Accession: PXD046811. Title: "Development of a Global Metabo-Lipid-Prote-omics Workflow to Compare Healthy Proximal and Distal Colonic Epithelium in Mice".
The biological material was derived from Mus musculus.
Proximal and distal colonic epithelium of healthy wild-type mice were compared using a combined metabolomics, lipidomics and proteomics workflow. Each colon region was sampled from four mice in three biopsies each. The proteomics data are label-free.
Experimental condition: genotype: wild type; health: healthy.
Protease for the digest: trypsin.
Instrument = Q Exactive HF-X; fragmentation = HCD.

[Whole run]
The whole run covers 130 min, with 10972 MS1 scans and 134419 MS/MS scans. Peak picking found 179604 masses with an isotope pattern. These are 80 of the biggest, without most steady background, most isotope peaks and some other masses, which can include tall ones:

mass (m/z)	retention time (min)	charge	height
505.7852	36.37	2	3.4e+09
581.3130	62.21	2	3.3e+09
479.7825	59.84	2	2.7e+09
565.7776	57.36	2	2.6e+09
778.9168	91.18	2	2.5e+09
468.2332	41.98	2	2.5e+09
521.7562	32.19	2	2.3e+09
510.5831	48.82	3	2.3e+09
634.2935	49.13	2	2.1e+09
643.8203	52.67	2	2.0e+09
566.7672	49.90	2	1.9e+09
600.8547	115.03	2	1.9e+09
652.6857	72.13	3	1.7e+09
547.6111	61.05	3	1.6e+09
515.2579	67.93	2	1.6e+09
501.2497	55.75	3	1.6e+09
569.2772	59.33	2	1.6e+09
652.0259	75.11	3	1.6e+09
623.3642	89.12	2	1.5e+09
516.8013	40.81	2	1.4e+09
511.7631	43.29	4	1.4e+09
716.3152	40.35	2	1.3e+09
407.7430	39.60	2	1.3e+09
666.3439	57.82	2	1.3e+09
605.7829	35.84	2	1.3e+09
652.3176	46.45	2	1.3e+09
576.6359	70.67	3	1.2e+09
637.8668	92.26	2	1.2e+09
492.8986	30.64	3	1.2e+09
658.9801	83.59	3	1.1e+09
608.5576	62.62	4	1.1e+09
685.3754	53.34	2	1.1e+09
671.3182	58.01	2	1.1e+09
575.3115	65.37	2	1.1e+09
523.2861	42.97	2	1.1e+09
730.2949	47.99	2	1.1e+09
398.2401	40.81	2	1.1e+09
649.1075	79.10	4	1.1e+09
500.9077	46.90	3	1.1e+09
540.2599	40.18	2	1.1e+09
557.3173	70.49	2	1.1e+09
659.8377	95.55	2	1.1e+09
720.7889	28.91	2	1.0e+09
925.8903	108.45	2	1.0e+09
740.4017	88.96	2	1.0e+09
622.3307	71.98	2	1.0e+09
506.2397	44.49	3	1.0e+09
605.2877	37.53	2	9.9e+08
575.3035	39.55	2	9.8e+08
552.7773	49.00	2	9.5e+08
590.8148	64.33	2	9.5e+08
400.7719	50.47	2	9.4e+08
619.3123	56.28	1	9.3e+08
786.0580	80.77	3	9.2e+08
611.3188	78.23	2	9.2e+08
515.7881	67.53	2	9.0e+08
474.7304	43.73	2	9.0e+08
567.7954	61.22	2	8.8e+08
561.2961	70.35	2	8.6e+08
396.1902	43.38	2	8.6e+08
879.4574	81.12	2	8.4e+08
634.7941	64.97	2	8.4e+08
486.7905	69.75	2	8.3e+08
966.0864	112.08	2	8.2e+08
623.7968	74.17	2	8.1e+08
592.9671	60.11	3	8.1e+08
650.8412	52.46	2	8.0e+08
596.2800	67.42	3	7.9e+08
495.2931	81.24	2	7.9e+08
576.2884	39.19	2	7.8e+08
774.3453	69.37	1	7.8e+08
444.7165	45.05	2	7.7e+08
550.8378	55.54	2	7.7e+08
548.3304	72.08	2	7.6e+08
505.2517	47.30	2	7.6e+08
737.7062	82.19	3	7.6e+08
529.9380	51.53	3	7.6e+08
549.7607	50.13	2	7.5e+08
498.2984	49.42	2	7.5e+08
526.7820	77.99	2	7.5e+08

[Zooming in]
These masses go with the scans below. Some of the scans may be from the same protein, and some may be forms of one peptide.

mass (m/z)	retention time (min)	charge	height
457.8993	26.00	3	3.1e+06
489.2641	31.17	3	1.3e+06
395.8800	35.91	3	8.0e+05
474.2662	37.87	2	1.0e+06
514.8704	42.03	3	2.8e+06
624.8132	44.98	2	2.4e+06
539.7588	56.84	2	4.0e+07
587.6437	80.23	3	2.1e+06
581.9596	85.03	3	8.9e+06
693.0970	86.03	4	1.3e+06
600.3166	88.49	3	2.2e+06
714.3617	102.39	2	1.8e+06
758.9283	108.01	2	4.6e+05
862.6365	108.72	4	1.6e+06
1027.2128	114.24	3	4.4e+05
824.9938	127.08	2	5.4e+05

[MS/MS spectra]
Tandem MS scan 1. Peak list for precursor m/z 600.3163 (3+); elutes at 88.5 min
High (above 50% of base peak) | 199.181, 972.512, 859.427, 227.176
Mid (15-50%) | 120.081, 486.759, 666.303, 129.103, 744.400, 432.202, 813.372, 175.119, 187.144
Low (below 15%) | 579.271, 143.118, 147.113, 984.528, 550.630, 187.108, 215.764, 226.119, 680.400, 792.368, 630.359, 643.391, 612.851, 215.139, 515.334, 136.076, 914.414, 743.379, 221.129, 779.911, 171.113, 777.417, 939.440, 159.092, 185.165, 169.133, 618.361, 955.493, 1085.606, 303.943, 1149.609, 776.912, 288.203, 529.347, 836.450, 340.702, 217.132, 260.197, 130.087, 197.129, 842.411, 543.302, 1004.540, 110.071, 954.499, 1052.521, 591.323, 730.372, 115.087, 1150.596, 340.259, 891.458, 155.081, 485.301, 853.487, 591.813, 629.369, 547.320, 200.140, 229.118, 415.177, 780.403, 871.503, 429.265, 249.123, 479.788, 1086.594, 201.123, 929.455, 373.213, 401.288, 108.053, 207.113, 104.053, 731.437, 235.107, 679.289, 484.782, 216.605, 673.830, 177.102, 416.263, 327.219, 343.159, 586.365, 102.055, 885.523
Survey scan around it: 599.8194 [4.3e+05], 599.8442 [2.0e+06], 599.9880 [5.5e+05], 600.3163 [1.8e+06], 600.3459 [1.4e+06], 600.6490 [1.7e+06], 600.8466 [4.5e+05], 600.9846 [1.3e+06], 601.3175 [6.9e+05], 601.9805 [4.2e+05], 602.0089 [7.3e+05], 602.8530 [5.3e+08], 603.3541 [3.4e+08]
Hits:
#1 DKKLPVGFTFSFPC[Carbamidomethyl]R 99%
From: Hexokinase-1 (Hk1, P17710)
Assignments: 175.12 y1 | 432.20 y3 | 216.61 y3++ | 579.27 y4 | 666.30 y5 | 813.37 y6 | 914.41 y7 | 885.52 b8 | 415.18 y3-NH3 | 226.12 b2-H2O | 484.78 b9-H2O++ | 120.08 imm F

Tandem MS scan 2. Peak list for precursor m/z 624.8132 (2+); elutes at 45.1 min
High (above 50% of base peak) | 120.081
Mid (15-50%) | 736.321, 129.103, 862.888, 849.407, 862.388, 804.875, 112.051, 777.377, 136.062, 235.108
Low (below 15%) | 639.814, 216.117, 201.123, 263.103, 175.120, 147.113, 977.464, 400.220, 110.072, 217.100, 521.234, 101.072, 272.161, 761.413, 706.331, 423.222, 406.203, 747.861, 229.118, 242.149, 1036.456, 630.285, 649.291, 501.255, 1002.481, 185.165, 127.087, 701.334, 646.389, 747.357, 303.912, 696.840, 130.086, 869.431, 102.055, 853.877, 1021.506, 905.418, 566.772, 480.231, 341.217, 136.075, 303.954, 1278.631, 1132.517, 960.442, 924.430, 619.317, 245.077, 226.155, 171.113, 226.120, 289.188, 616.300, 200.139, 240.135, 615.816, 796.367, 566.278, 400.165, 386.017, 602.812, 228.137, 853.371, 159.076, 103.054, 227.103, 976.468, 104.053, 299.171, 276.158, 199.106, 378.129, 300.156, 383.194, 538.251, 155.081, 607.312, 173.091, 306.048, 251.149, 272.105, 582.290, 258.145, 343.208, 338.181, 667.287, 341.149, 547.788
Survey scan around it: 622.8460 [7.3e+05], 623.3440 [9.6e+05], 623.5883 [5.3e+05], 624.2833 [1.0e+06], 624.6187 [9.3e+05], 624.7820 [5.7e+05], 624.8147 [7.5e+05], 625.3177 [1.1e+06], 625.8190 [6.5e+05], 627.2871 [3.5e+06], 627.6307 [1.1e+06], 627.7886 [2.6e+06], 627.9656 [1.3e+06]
Hits:
#1 TGLQLSQDSSGR 99%
From: Phospholipid transfer protein (Pltp, P55065)
Assignments: 175.12 y1 | 406.20 y4 | 521.23 y5 | 649.29 y6 | 736.32 y7 | 849.41 y8 | 977.46 y9 | 159.08 b2 | 272.16 b3 | 400.22 b4 | 960.44 y9-NH3 | 480.23 y9-H2O++ | 383.19 b4-NH3 | 615.82 p-H2O++ | 616.30 p-NH3++ | 101.07 imm Q
Probable second peptide in the scan: FDDTNPEKEKEDFEK, 3+, precursor 624.28. Ions: 147.11 y1 | 263.10 b2 | 276.16 y2 | 378.13 b3 | 423.22 y3 | 538.25 y4 | 924.43 y7

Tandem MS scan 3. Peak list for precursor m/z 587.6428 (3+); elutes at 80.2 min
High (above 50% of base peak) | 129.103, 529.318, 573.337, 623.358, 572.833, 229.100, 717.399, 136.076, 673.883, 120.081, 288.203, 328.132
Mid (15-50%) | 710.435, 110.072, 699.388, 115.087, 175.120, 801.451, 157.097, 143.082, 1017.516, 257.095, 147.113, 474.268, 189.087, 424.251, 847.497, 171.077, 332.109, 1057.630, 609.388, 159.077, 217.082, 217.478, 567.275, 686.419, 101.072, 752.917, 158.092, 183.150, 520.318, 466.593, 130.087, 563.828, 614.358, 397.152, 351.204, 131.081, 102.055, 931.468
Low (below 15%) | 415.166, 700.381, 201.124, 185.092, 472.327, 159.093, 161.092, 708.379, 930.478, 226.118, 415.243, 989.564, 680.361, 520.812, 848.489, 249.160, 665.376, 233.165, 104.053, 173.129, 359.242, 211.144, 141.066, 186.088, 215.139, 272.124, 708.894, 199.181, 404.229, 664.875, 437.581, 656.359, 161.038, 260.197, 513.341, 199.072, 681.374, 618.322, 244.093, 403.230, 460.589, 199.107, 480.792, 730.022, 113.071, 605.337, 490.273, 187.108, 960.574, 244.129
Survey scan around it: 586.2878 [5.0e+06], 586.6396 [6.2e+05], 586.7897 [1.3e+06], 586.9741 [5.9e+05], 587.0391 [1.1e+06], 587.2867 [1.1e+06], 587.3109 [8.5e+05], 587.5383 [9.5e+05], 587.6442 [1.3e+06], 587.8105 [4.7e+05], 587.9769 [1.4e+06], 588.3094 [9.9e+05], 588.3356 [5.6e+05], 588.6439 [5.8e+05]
Hits:
#1 C[Pyro-carbamidomethyl]IASTTSPLHTHLALR 75%
From: Prostaglandin F2 receptor negative regulator (Ptgfrn, Q9WV91), if the peptide is right
Assignments: 175.12 y1 | 288.20 y2 | 359.24 y3 | 472.33 y4 | 609.39 y5 | 710.44 y6 | 847.50 y7 | 424.25 y7++ | 960.57 y8 | 480.79 y8++ | 1057.63 y9 | 529.32 y9++ | 572.83 y10++ | 623.36 y11++ | 673.88 y12++ | 717.40 y13++ | 752.92 y14++ | 257.10 b2 | 328.13 b3 | 415.17 b4 | 158.09 y1-NH3 | 415.24 y7-H2O++ | 520.32 y9-H2O++ | 520.81 y9-NH3++ | 563.83 y10-H2O++ | 614.36 y11-H2O++ | 664.88 y12-H2O++ | 665.38 y12-NH3++ | 708.89 y13-NH3++ | 397.15 b4-H2O | 229.10 a2 | 131.08 AS-CO internal | 141.07 AS-H2O internal | 157.10 SP-CO internal | 159.08 AS internal | 161.09 ST-CO internal | 171.08 ST-H2O internal | 183.15 PL-CO internal | 185.09 SP internal | 189.09 ST internal | 211.14 PL internal | 110.07 imm H | 573.34 y10++ iso1

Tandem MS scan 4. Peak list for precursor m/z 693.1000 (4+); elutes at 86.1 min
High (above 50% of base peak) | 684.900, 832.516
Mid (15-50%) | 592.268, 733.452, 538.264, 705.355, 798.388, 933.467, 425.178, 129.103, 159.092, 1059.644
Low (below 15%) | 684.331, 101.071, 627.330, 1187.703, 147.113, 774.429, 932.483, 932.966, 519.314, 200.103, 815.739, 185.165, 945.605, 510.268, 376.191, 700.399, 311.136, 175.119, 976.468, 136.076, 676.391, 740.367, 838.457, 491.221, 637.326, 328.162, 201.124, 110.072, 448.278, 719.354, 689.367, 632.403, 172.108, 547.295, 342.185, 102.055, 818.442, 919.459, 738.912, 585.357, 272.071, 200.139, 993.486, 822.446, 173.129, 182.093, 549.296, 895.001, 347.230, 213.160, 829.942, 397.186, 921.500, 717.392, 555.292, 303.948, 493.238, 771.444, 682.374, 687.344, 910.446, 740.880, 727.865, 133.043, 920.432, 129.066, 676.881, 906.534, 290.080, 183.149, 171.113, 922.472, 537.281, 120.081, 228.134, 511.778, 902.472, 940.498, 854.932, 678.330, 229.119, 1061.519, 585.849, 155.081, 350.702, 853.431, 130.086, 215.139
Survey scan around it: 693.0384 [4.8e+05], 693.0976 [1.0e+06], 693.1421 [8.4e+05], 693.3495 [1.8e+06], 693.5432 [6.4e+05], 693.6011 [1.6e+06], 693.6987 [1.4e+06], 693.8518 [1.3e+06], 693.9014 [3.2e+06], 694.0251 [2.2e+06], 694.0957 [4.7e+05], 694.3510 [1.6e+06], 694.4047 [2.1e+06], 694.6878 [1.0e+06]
Hits:
#1 VAMKHPSAVTAC[Carbamidomethyl]NLDLENLITDSNR 99%
From: Coatomer subunit gamma-2 (Copg2, Q9QXK3)
Assignments: 175.12 y1 | 376.19 y3 | 491.22 y4 | 592.27 y5 | 705.36 y6 | 818.44 y7 | 932.48 y8 | 1061.52 y9 | 171.11 b2 | 921.50 b9 | 511.78 b10++ | 547.30 b11++ | 684.33 b13++ | 740.88 b14++ | 798.39 b15++ | 854.93 b16++ | 919.46 b17++ | 976.47 b18++ | 687.34 y6-H2O | 549.30 b5-H2O | 910.45 b17-H2O++ | 102.06 imm E | 110.07 imm H | 133.04 imm C(cam)
Probable second peptide in the scan: QAQNIVTLATSIK, 2+, precursor 693.90. Ions: 147.11 y1 | 200.10 b2 | 328.16 b3 | 347.23 y3 | 448.28 y4 | 519.31 y5 | 555.29 b5 | 632.40 y6 | 733.45 y7 | 832.52 y8 | 945.61 y9 | 1059.64 y10 | 1187.70 y11

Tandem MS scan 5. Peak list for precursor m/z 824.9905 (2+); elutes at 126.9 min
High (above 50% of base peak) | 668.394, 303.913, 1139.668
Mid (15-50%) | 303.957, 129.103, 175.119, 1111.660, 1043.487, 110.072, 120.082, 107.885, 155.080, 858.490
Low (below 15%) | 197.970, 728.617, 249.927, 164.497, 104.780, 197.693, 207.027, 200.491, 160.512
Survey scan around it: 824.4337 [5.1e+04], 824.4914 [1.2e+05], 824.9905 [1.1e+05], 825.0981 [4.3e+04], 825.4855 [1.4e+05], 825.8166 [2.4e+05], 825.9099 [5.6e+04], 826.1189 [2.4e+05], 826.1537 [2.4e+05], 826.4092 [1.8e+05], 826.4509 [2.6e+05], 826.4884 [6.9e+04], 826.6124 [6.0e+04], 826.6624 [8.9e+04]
Hits: unidentified

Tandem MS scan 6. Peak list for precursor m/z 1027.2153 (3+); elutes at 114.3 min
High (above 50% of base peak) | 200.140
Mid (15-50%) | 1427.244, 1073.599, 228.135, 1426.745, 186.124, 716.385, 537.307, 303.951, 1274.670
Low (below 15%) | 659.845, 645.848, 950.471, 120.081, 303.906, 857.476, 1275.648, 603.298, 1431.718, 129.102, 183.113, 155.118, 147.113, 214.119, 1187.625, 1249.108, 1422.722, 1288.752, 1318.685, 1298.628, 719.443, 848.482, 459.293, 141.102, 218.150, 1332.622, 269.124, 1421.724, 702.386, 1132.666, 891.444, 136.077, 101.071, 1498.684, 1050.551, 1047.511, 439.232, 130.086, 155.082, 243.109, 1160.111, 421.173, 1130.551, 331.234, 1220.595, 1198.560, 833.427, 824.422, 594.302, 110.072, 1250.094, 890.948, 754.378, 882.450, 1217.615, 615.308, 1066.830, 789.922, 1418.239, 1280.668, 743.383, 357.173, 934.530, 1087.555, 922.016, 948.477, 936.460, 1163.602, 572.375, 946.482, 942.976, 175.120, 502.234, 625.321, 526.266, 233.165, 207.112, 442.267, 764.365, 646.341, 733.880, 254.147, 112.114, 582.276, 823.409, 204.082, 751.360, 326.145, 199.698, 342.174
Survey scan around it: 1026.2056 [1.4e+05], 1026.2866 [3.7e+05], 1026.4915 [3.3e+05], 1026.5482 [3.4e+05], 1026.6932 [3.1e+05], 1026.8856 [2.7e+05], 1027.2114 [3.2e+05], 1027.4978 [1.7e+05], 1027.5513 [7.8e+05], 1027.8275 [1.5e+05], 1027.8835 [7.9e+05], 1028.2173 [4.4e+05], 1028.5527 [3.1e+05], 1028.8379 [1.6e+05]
Hits:
#1 NIPGNSAVVEHGVTGLLFSNPQEFIQLAK 90%
From: Glycosyltransferase 1 domain-containing protein 1 (Glt1d1, A4FUP9)
Assignments: 147.11 y1 | 218.15 y2 | 331.23 y3 | 459.29 y4 | 572.38 y5 | 719.44 y6 | 848.48 y7 | 1073.60 y9 | 537.31 y9++ | 1187.63 y10 | 1421.72 y12 | 1426.75 y27++ | 228.14 b2 | 1274.67 b13 | 1431.72 b27++ | 129.10 y1-H2O | 130.09 y1-NH3 | 442.27 y4-NH3 | 1418.24 y27-NH3++ | 1422.72 b27-H2O++ | 200.14 a2 | 269.12 PGN internal | 101.07 imm Q | 110.07 imm H | 120.08 imm F | 1427.24 y27++ iso1

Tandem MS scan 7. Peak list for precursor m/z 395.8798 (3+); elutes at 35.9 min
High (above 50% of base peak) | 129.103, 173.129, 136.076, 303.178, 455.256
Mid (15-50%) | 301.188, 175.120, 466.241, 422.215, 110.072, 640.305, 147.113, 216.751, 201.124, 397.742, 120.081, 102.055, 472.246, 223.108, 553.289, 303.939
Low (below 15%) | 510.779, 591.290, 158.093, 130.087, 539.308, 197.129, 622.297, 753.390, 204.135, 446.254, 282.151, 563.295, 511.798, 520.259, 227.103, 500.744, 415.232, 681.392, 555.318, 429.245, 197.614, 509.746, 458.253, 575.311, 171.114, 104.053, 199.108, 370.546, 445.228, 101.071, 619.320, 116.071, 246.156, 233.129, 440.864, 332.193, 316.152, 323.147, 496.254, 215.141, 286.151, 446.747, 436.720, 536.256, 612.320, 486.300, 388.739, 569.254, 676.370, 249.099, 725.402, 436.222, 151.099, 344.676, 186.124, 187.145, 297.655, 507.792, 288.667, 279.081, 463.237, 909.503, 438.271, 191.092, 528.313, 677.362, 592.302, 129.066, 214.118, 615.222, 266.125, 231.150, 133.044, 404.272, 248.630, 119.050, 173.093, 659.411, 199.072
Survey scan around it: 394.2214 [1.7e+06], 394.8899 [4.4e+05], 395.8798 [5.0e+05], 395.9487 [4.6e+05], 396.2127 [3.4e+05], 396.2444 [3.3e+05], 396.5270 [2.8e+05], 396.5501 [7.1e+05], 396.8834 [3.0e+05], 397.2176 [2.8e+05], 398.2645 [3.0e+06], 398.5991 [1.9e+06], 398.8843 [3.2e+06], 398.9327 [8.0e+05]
Hits:
#1 ELDRGSLNPGK 99%
From: Hexokinase-1 (Hk1, P17710)
Assignments: 147.11 y1 | 204.14 y2 | 301.19 y3 | 151.10 y3++ | 415.23 y4 | 528.31 y5 | 472.25 y9++ | 520.26 b10++ | 129.10 y1-H2O | 130.09 y1-NH3 | 186.12 y2-H2O | 496.25 b4-H2O | 248.63 b4-H2O++ | 640.31 b6-H2O | 753.39 b7-H2O | 102.06 a1 | 215.14 a2

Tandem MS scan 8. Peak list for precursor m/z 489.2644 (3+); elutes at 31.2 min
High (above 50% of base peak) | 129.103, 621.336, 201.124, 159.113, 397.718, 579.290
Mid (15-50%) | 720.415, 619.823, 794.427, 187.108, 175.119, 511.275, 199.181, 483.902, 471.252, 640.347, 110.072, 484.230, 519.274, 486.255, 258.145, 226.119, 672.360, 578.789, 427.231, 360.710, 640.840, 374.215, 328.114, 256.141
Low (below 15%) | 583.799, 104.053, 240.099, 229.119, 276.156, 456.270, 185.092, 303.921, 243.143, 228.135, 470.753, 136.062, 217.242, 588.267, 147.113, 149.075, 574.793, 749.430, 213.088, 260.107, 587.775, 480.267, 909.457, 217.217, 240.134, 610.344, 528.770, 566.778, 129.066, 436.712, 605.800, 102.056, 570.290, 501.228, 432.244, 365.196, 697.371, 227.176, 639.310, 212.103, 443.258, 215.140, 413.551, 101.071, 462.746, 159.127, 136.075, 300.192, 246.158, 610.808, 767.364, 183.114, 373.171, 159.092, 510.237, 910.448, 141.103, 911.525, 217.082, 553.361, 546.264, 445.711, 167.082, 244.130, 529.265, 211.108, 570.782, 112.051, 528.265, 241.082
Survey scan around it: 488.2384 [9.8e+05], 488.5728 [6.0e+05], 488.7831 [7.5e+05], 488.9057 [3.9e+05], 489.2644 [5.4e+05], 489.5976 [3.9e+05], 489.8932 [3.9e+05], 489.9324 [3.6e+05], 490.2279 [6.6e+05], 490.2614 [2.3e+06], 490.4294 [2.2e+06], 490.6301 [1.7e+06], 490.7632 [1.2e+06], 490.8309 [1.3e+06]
Hits:
#1 SVLEKDPSVHQAR 99%
From: Tetratricopeptide repeat protein 1 (Ttc1, Q91Z38)
Assignments: 175.12 y1 | 246.16 y2 | 374.22 y3 | 511.28 y4 | 256.14 y4++ | 610.34 y5 | 697.37 y6 | 794.43 y7 | 397.72 y7++ | 909.46 y8 | 519.27 y9++ | 583.80 y10++ | 640.35 y11++ | 427.23 y11+++ | 187.11 b2 | 300.19 b3 | 672.36 b6 | 574.79 y10-H2O++ | 159.11 a2 | 365.20 VHQ internal | 373.17 EKD internal | 486.26 LEKD internal | 101.07 imm Q | 102.06 imm E | 110.07 imm H

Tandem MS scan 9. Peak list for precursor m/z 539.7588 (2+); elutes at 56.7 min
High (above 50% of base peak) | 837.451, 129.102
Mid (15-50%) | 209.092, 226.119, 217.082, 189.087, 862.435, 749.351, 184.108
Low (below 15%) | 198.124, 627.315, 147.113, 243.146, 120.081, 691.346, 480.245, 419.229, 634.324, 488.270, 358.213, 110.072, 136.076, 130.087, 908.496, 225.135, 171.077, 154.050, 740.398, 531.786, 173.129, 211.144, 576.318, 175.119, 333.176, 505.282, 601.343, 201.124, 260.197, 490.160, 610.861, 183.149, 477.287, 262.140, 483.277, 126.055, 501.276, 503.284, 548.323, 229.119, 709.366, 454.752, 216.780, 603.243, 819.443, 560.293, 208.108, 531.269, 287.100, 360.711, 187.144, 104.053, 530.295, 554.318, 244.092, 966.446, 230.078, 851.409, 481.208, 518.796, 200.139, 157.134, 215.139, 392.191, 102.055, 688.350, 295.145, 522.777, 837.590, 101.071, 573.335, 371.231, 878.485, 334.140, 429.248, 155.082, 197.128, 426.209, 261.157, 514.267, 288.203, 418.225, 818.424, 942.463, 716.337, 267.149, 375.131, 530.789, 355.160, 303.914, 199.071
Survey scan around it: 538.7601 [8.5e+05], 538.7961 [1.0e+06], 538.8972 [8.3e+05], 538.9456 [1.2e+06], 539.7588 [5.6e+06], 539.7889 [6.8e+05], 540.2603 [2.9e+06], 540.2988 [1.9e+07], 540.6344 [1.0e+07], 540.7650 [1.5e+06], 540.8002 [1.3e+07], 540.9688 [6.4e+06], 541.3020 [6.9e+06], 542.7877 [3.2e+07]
Hits:
#1 SEIDMNEIK 99%
From: Annexin A1 (Anxa1, P10107)
Assignments: 147.11 y1 | 260.20 y2 | 503.28 y4 | 634.32 y5 | 749.35 y6 | 862.44 y7 | 217.08 b2 | 129.10 y1-H2O | 130.09 y1-NH3 | 371.23 y3-H2O | 199.07 b2-H2O | 189.09 a2 | 102.06 imm E | 104.05 imm M

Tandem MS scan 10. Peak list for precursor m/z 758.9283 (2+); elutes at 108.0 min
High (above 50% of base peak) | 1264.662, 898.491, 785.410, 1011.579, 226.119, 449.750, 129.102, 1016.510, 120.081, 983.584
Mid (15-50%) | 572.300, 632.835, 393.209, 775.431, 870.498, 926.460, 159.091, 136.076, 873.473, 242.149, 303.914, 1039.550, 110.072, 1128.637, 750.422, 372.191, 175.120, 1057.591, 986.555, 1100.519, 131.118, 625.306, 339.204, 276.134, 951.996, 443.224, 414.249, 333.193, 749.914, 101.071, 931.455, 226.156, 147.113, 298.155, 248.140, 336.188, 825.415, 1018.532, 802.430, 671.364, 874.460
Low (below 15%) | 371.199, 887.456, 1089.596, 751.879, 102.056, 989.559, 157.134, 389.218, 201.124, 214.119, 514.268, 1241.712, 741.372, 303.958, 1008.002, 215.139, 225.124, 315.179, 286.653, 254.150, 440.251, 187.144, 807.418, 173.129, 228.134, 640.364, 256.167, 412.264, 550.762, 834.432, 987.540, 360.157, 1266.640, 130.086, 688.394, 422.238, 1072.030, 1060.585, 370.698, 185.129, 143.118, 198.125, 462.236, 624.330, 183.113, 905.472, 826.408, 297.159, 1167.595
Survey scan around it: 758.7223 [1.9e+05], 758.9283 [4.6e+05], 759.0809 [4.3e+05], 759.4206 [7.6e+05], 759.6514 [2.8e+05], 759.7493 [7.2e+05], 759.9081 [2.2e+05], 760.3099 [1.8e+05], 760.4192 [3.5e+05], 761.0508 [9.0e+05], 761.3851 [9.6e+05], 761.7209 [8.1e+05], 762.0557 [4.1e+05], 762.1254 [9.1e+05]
Hits:
#1 QFLAALADLQEAVK 90%
From: Protein TANC1 (Tanc1, Q0VGY8)
Assignments: 147.11 y1 | 802.43 y7 | 873.47 y8 | 986.56 y9 | 1057.59 y10 | 1128.64 y11 | 1241.71 y12 | 276.13 b2 | 389.22 b3 | 129.10 y1-H2O | 130.09 y1-NH3 | 785.41 y7-NH3 | 393.21 y7-NH3++ | 372.19 b3-NH3 | 443.22 b4-NH3 | 514.27 b5-NH3 | 101.07 a1 | 248.14 a2 | 749.91 p-H2O++ | 750.42 p-NH3++ | 256.17 LAA internal | 102.06 imm E | 120.08 imm F

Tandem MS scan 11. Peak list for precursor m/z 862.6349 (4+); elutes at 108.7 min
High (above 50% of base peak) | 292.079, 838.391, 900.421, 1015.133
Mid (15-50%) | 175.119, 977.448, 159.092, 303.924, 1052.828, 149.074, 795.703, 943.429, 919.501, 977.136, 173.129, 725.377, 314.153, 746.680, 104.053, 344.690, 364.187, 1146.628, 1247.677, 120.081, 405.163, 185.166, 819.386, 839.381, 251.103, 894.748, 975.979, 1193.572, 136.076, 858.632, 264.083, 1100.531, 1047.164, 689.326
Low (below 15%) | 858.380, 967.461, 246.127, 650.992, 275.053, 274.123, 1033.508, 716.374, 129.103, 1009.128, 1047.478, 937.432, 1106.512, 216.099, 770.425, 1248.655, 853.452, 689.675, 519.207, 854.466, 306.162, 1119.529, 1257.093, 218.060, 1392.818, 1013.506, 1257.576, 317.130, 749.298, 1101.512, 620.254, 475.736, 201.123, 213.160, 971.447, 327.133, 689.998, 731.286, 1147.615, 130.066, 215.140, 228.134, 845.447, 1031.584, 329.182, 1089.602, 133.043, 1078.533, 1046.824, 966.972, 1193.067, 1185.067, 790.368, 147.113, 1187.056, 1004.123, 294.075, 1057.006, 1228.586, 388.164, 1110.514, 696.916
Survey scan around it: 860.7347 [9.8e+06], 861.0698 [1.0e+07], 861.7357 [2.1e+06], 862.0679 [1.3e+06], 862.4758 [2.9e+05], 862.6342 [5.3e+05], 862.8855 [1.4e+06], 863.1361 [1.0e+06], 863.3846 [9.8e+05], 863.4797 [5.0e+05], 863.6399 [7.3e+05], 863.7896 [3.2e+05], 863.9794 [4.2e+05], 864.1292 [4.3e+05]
Hits:
#1 MC[Carbamidomethyl]INTEWGAFGDDGSLEDIRTEFDRELDR 99%
From: Hexokinase-1 (Hk1, P17710)
Assignments: 175.12 y1 | 344.69 y5++ | 475.74 y7++ | 725.38 y11++ | 975.98 y16++ | 650.99 y16+++ | 1033.51 y17++ | 689.33 y17+++ | 1119.53 y19++ | 746.68 y19+++ | 1193.07 y20++ | 795.70 y20+++ | 1228.59 y21++ | 819.39 y21+++ | 1257.09 y22++ | 838.39 y22+++ | 900.42 y23+++ | 943.43 y24+++ | 1015.13 y26+++ | 1052.83 y27+++ | 292.08 b2 | 405.16 b3 | 519.21 b4 | 620.25 b5 | 749.30 b6 | 716.37 y11-H2O++ | 966.97 y16-H2O++ | 967.46 y16-NH3++ | 1110.51 y19-H2O++ | 731.29 b6-H2O | 264.08 a2 | 858.38 p-NH3++++ | 173.13 SL-CO internal | 201.12 SL internal | 216.10 NT internal | 228.13 IN internal | 246.13 C[Carbamidomethyl]I-CO internal | 274.12 C[Carbamidomethyl]I internal | 329.18 INT internal | 388.16 C[Carbamidomethyl]IN internal | 104.05 imm M | 120.08 imm F | 133.04 imm C(cam) | 159.09 imm W | 858.63 p-NH3++++ iso1 | 1193.57 y20++ iso1
Probable second peptide in the scan: SYIITGGLGGFGLELAR, 2+, precursor 862.48. Ions: 251.10 b2 | 364.19 b3 | 919.50 y9 | 1089.60 y11 | 1146.63 y12 | 1247.68 y13

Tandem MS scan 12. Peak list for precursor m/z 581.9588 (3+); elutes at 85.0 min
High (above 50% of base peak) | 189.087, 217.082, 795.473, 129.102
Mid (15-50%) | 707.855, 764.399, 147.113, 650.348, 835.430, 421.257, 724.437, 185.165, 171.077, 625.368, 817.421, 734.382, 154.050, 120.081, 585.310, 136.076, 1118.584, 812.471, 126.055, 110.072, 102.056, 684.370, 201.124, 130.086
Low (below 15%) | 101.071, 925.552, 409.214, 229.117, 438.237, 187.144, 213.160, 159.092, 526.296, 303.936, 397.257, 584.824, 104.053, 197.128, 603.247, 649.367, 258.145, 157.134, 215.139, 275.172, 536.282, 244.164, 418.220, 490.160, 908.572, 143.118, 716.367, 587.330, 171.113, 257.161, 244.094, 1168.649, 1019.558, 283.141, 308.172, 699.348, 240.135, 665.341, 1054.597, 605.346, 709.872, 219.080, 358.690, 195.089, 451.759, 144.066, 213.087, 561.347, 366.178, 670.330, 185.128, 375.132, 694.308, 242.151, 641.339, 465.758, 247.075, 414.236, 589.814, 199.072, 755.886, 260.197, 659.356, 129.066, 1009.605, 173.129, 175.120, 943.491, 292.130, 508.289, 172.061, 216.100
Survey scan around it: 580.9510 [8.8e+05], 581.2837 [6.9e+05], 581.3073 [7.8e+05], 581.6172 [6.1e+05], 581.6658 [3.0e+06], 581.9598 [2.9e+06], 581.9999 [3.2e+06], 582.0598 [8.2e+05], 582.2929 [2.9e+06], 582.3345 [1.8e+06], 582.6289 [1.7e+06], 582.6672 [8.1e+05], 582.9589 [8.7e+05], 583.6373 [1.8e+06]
Compared with scan 9, the neutral mass is about 665.35 Da heavier. The peaks in common include that scan's b2 and y1. Shifted by that mass: that scan's y2 to 925.55 (y7 here), y4 to 1168.65 (y9 here).
Hits:
#1 SEIDMNEIKVFYQK 99%
From: Annexin A1 (Anxa1, P10107)
Assignments: 147.11 y1 | 275.17 y2 | 438.24 y3 | 585.31 y4 | 684.37 y5 | 812.47 y6 | 925.55 y7 | 1054.60 y8 | 1168.65 y9 | 584.82 y9++ | 650.35 y10++ | 707.86 y11++ | 764.40 y12++ | 217.08 b2 | 129.10 y1-H2O | 130.09 y1-NH3 | 257.16 y2-H2O | 258.15 y2-NH3 | 641.34 y10-H2O++ | 699.35 y11-NH3++ | 755.89 y12-NH3++ | 199.07 b2-H2O | 189.09 a2 | 375.13 MNE internal | 490.16 DMNE internal | 101.07 imm Q | 102.06 imm E | 104.05 imm M | 120.08 imm F | 136.08 imm Y

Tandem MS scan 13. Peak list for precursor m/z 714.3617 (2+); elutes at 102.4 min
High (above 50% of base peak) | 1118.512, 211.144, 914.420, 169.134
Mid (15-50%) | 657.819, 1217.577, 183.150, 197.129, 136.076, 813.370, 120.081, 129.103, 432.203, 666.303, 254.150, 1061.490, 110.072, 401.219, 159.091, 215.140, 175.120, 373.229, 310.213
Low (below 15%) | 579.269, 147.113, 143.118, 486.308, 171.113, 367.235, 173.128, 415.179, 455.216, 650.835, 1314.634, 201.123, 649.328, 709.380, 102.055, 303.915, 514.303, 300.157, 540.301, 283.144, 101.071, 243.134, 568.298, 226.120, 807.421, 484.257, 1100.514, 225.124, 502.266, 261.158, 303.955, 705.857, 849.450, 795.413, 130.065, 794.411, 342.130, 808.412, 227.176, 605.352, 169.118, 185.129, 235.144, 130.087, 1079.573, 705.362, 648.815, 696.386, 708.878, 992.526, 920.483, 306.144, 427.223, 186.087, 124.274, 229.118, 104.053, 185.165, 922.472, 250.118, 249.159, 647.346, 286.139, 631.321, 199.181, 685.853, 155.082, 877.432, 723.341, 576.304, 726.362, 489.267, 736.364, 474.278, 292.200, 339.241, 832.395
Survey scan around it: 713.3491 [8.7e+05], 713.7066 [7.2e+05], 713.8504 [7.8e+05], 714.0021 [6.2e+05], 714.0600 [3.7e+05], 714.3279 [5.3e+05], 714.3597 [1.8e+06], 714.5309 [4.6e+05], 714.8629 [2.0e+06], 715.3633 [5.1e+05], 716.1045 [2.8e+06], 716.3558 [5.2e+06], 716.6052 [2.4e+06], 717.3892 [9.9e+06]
Compared with scan 1, this peptide measures about 371.22 Da lighter. The peaks in common include that scan's y1, y3, y4, y5, y6 and y7. Moved by the same mass: scan 1's b8 to 514.30 (b5 here).
Hits:
#1 LPVGFTFSFPC[Carbamidomethyl]R 99%
From: Hexokinase-1 (Hk1, P17710)
Assignments: 175.12 y1 | 432.20 y3 | 579.27 y4 | 666.30 y5 | 813.37 y6 | 914.42 y7 | 1061.49 y8 | 1118.51 y9 | 1217.58 y10 | 1314.63 y11 | 657.82 y11++ | 211.14 b2 | 310.21 b3 | 367.24 b4 | 514.30 b5 | 849.45 b8 | 415.18 y3-NH3 | 648.82 y11-H2O++ | 292.20 b3-H2O | 183.15 a2 | 339.24 a4 | 486.31 a5 | 705.36 p-H2O++ | 169.13 PV-CO internal | 197.13 PV internal | 254.15 PVG internal | 306.14 GFT internal | 401.22 PVGF internal | 502.27 PVGFT internal | 120.08 imm F | 705.86 p-H2O++ iso1

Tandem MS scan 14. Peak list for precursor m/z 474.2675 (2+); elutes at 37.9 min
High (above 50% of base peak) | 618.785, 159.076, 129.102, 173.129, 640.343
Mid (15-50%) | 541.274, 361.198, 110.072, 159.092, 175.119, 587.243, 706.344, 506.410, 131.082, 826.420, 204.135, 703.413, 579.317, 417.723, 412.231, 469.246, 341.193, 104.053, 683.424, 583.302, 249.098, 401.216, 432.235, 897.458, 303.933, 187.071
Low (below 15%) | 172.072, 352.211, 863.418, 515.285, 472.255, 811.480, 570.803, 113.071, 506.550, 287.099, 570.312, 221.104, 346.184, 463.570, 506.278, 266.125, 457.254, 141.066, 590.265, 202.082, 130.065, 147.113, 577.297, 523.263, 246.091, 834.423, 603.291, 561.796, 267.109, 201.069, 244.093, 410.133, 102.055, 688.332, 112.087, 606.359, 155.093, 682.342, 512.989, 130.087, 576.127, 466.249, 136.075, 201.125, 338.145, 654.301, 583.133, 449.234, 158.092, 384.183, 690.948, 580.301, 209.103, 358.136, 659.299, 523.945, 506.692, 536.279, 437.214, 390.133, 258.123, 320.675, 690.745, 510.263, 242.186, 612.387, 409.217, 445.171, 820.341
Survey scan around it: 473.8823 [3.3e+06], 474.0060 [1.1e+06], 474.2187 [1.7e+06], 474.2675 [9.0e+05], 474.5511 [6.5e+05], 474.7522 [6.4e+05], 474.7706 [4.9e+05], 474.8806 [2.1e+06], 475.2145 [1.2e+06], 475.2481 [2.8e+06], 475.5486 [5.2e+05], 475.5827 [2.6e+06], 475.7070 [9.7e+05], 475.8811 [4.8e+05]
Hits:
#1 LKEEMLGK 90%
From: Tetratricopeptide repeat protein 1 (Ttc1, Q91Z38)
Assignments: 147.11 y1 | 204.14 y2 | 577.30 y5 | 706.34 y6 | 417.72 y7++ | 242.19 b2 | 401.22 b7++ | 129.10 y1-H2O | 130.09 y1-NH3 | 688.33 y6-H2O | 102.06 imm E | 104.05 imm M
Probable second peptide in the scan: DAGC[Carbamidomethyl]RPYMAPER, 3+, precursor 474.88. Ions: 175.12 y1 | 187.07 b2 | 244.09 b3 | 472.26 y4 | 603.29 y5 | 820.34 b7

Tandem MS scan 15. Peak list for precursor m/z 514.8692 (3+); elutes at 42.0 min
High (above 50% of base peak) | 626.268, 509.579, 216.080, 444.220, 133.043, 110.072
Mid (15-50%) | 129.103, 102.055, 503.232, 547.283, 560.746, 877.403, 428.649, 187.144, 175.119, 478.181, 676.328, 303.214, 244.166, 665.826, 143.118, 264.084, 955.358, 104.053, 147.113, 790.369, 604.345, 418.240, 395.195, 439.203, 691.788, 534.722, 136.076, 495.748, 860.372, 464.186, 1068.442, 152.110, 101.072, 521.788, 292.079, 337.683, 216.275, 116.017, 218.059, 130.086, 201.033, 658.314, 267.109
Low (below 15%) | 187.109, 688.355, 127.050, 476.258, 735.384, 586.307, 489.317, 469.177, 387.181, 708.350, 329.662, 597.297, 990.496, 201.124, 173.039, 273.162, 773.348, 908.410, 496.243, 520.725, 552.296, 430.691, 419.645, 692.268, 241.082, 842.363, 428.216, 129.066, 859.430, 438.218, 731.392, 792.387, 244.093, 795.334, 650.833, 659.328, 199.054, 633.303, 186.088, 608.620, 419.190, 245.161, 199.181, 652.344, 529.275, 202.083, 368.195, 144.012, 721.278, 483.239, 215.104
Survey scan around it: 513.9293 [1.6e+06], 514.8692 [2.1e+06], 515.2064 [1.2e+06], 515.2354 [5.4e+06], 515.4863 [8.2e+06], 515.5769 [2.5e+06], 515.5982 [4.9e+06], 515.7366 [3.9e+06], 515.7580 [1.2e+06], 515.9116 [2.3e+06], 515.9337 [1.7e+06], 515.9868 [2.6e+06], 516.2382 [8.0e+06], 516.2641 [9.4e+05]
Hits:
#1 C[Carbamidomethyl]MMDTDDEVRDR 99%
From: Coatomer subunit gamma-2 (Copg2, Q9QXK3)
Assignments: 175.12 y1 | 273.16 y4++ | 337.68 y5++ | 395.20 y6++ | 503.23 y8++ | 560.75 y9++ | 626.27 y10++ | 691.79 y11++ | 292.08 b2 | 133.04 a1 | 264.08 a2 | 102.06 imm E | 104.05 imm M
Probable second peptide in the scan: C[Carbamidomethyl]GQEEHDVLLSNEEDRK, 4+, precursor 515.24. Ions: 147.11 y1 | 218.06 b2 | 303.21 y2 | 418.24 y3 | 547.28 y4 | 676.33 y5 | 790.37 y6 | 877.40 y7 | 955.36 b8 | 1068.44 b9

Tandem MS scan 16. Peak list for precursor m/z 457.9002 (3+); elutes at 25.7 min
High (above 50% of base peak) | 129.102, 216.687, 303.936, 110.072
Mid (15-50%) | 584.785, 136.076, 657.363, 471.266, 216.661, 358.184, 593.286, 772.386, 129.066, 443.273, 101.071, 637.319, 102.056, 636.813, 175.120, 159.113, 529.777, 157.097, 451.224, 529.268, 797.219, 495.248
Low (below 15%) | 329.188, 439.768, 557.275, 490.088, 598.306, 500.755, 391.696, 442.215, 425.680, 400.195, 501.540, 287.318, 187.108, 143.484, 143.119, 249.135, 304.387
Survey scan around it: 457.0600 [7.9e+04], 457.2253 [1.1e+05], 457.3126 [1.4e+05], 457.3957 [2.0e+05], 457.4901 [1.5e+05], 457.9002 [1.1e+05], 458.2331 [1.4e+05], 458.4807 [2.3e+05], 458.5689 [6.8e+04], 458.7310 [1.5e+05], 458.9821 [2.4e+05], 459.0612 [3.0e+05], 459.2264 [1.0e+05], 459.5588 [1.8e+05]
Hits:
#1 VSQGVEDGPEAKR 99%
From: SUMO-activating enzyme subunit 1 (Sae1, Q9R1T2)
Assignments: 175.12 y1 | 657.36 y6 | 329.19 y6++ | 772.39 y7 | 451.22 y8++ | 500.76 y9++ | 529.27 y10++ | 593.29 y11++ | 636.81 y12++ | 187.11 b2 | 442.22 y8-H2O++ | 584.79 y11-NH3++ | 159.11 a2 | 101.07 imm Q | 102.06 imm E | 637.32 y12++ iso1

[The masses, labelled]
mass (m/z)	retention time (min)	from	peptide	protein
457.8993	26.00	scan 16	VSQGVEDGPEAKR	Sae1
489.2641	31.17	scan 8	SVLEKDPSVHQAR	Ttc1
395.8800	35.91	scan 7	ELDRGSLNPGK	Hk1
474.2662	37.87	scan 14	LKEEMLGK	Ttc1
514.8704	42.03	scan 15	C[Carbamidomethyl]MMDTDDEVRDR	Copg2
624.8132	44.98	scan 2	TGLQLSQDSSGR	Pltp
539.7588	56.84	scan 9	SEIDMNEIK	Anxa1
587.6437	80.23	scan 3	C[Pyro-carbamidomethyl]IASTTSPLHTHLALR (uncertain)	Ptgfrn, if the peptide is right
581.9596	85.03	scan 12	SEIDMNEIKVFYQK	Anxa1
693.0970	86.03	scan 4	VAMKHPSAVTAC[Carbamidomethyl]NLDLENLITDSNR	Copg2
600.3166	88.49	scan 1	DKKLPVGFTFSFPC[Carbamidomethyl]R	Hk1
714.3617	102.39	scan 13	LPVGFTFSFPC[Carbamidomethyl]R	Hk1
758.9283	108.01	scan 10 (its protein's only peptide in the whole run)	QFLAALADLQEAVK	Tanc1 (rests on one peptide)
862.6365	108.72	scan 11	MC[Carbamidomethyl]INTEWGAFGDDGSLEDIRTEFDRELDR	Hk1
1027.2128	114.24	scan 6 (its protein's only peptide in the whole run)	NIPGNSAVVEHGVTGLLFSNPQEFIQLAK	Glt1d1 (rests on one peptide)
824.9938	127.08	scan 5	unknown	-

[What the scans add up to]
- Scans 1, 7, 11 and 13: 4 peptides of Hexokinase-1 (Hk1, P17710). These scans cover residues 201-215 and 311-346 of its 974 residues.
- Scans 4 and 15: 2 peptides of Coatomer subunit gamma-2 (Copg2, Q9QXK3). These scans cover residues 314-338 and 516-527 of its 871 residues.
- Scans 8 and 14: 2 peptides of Tetratricopeptide repeat protein 1 (Ttc1, Q91Z38). These scans cover residues 214-226 and 243-250 of its 292 residues.
- Scans 9 and 12: 2 peptides of Annexin A1 (Anxa1, P10107). These scans cover residues 304-317 of its 346 residues.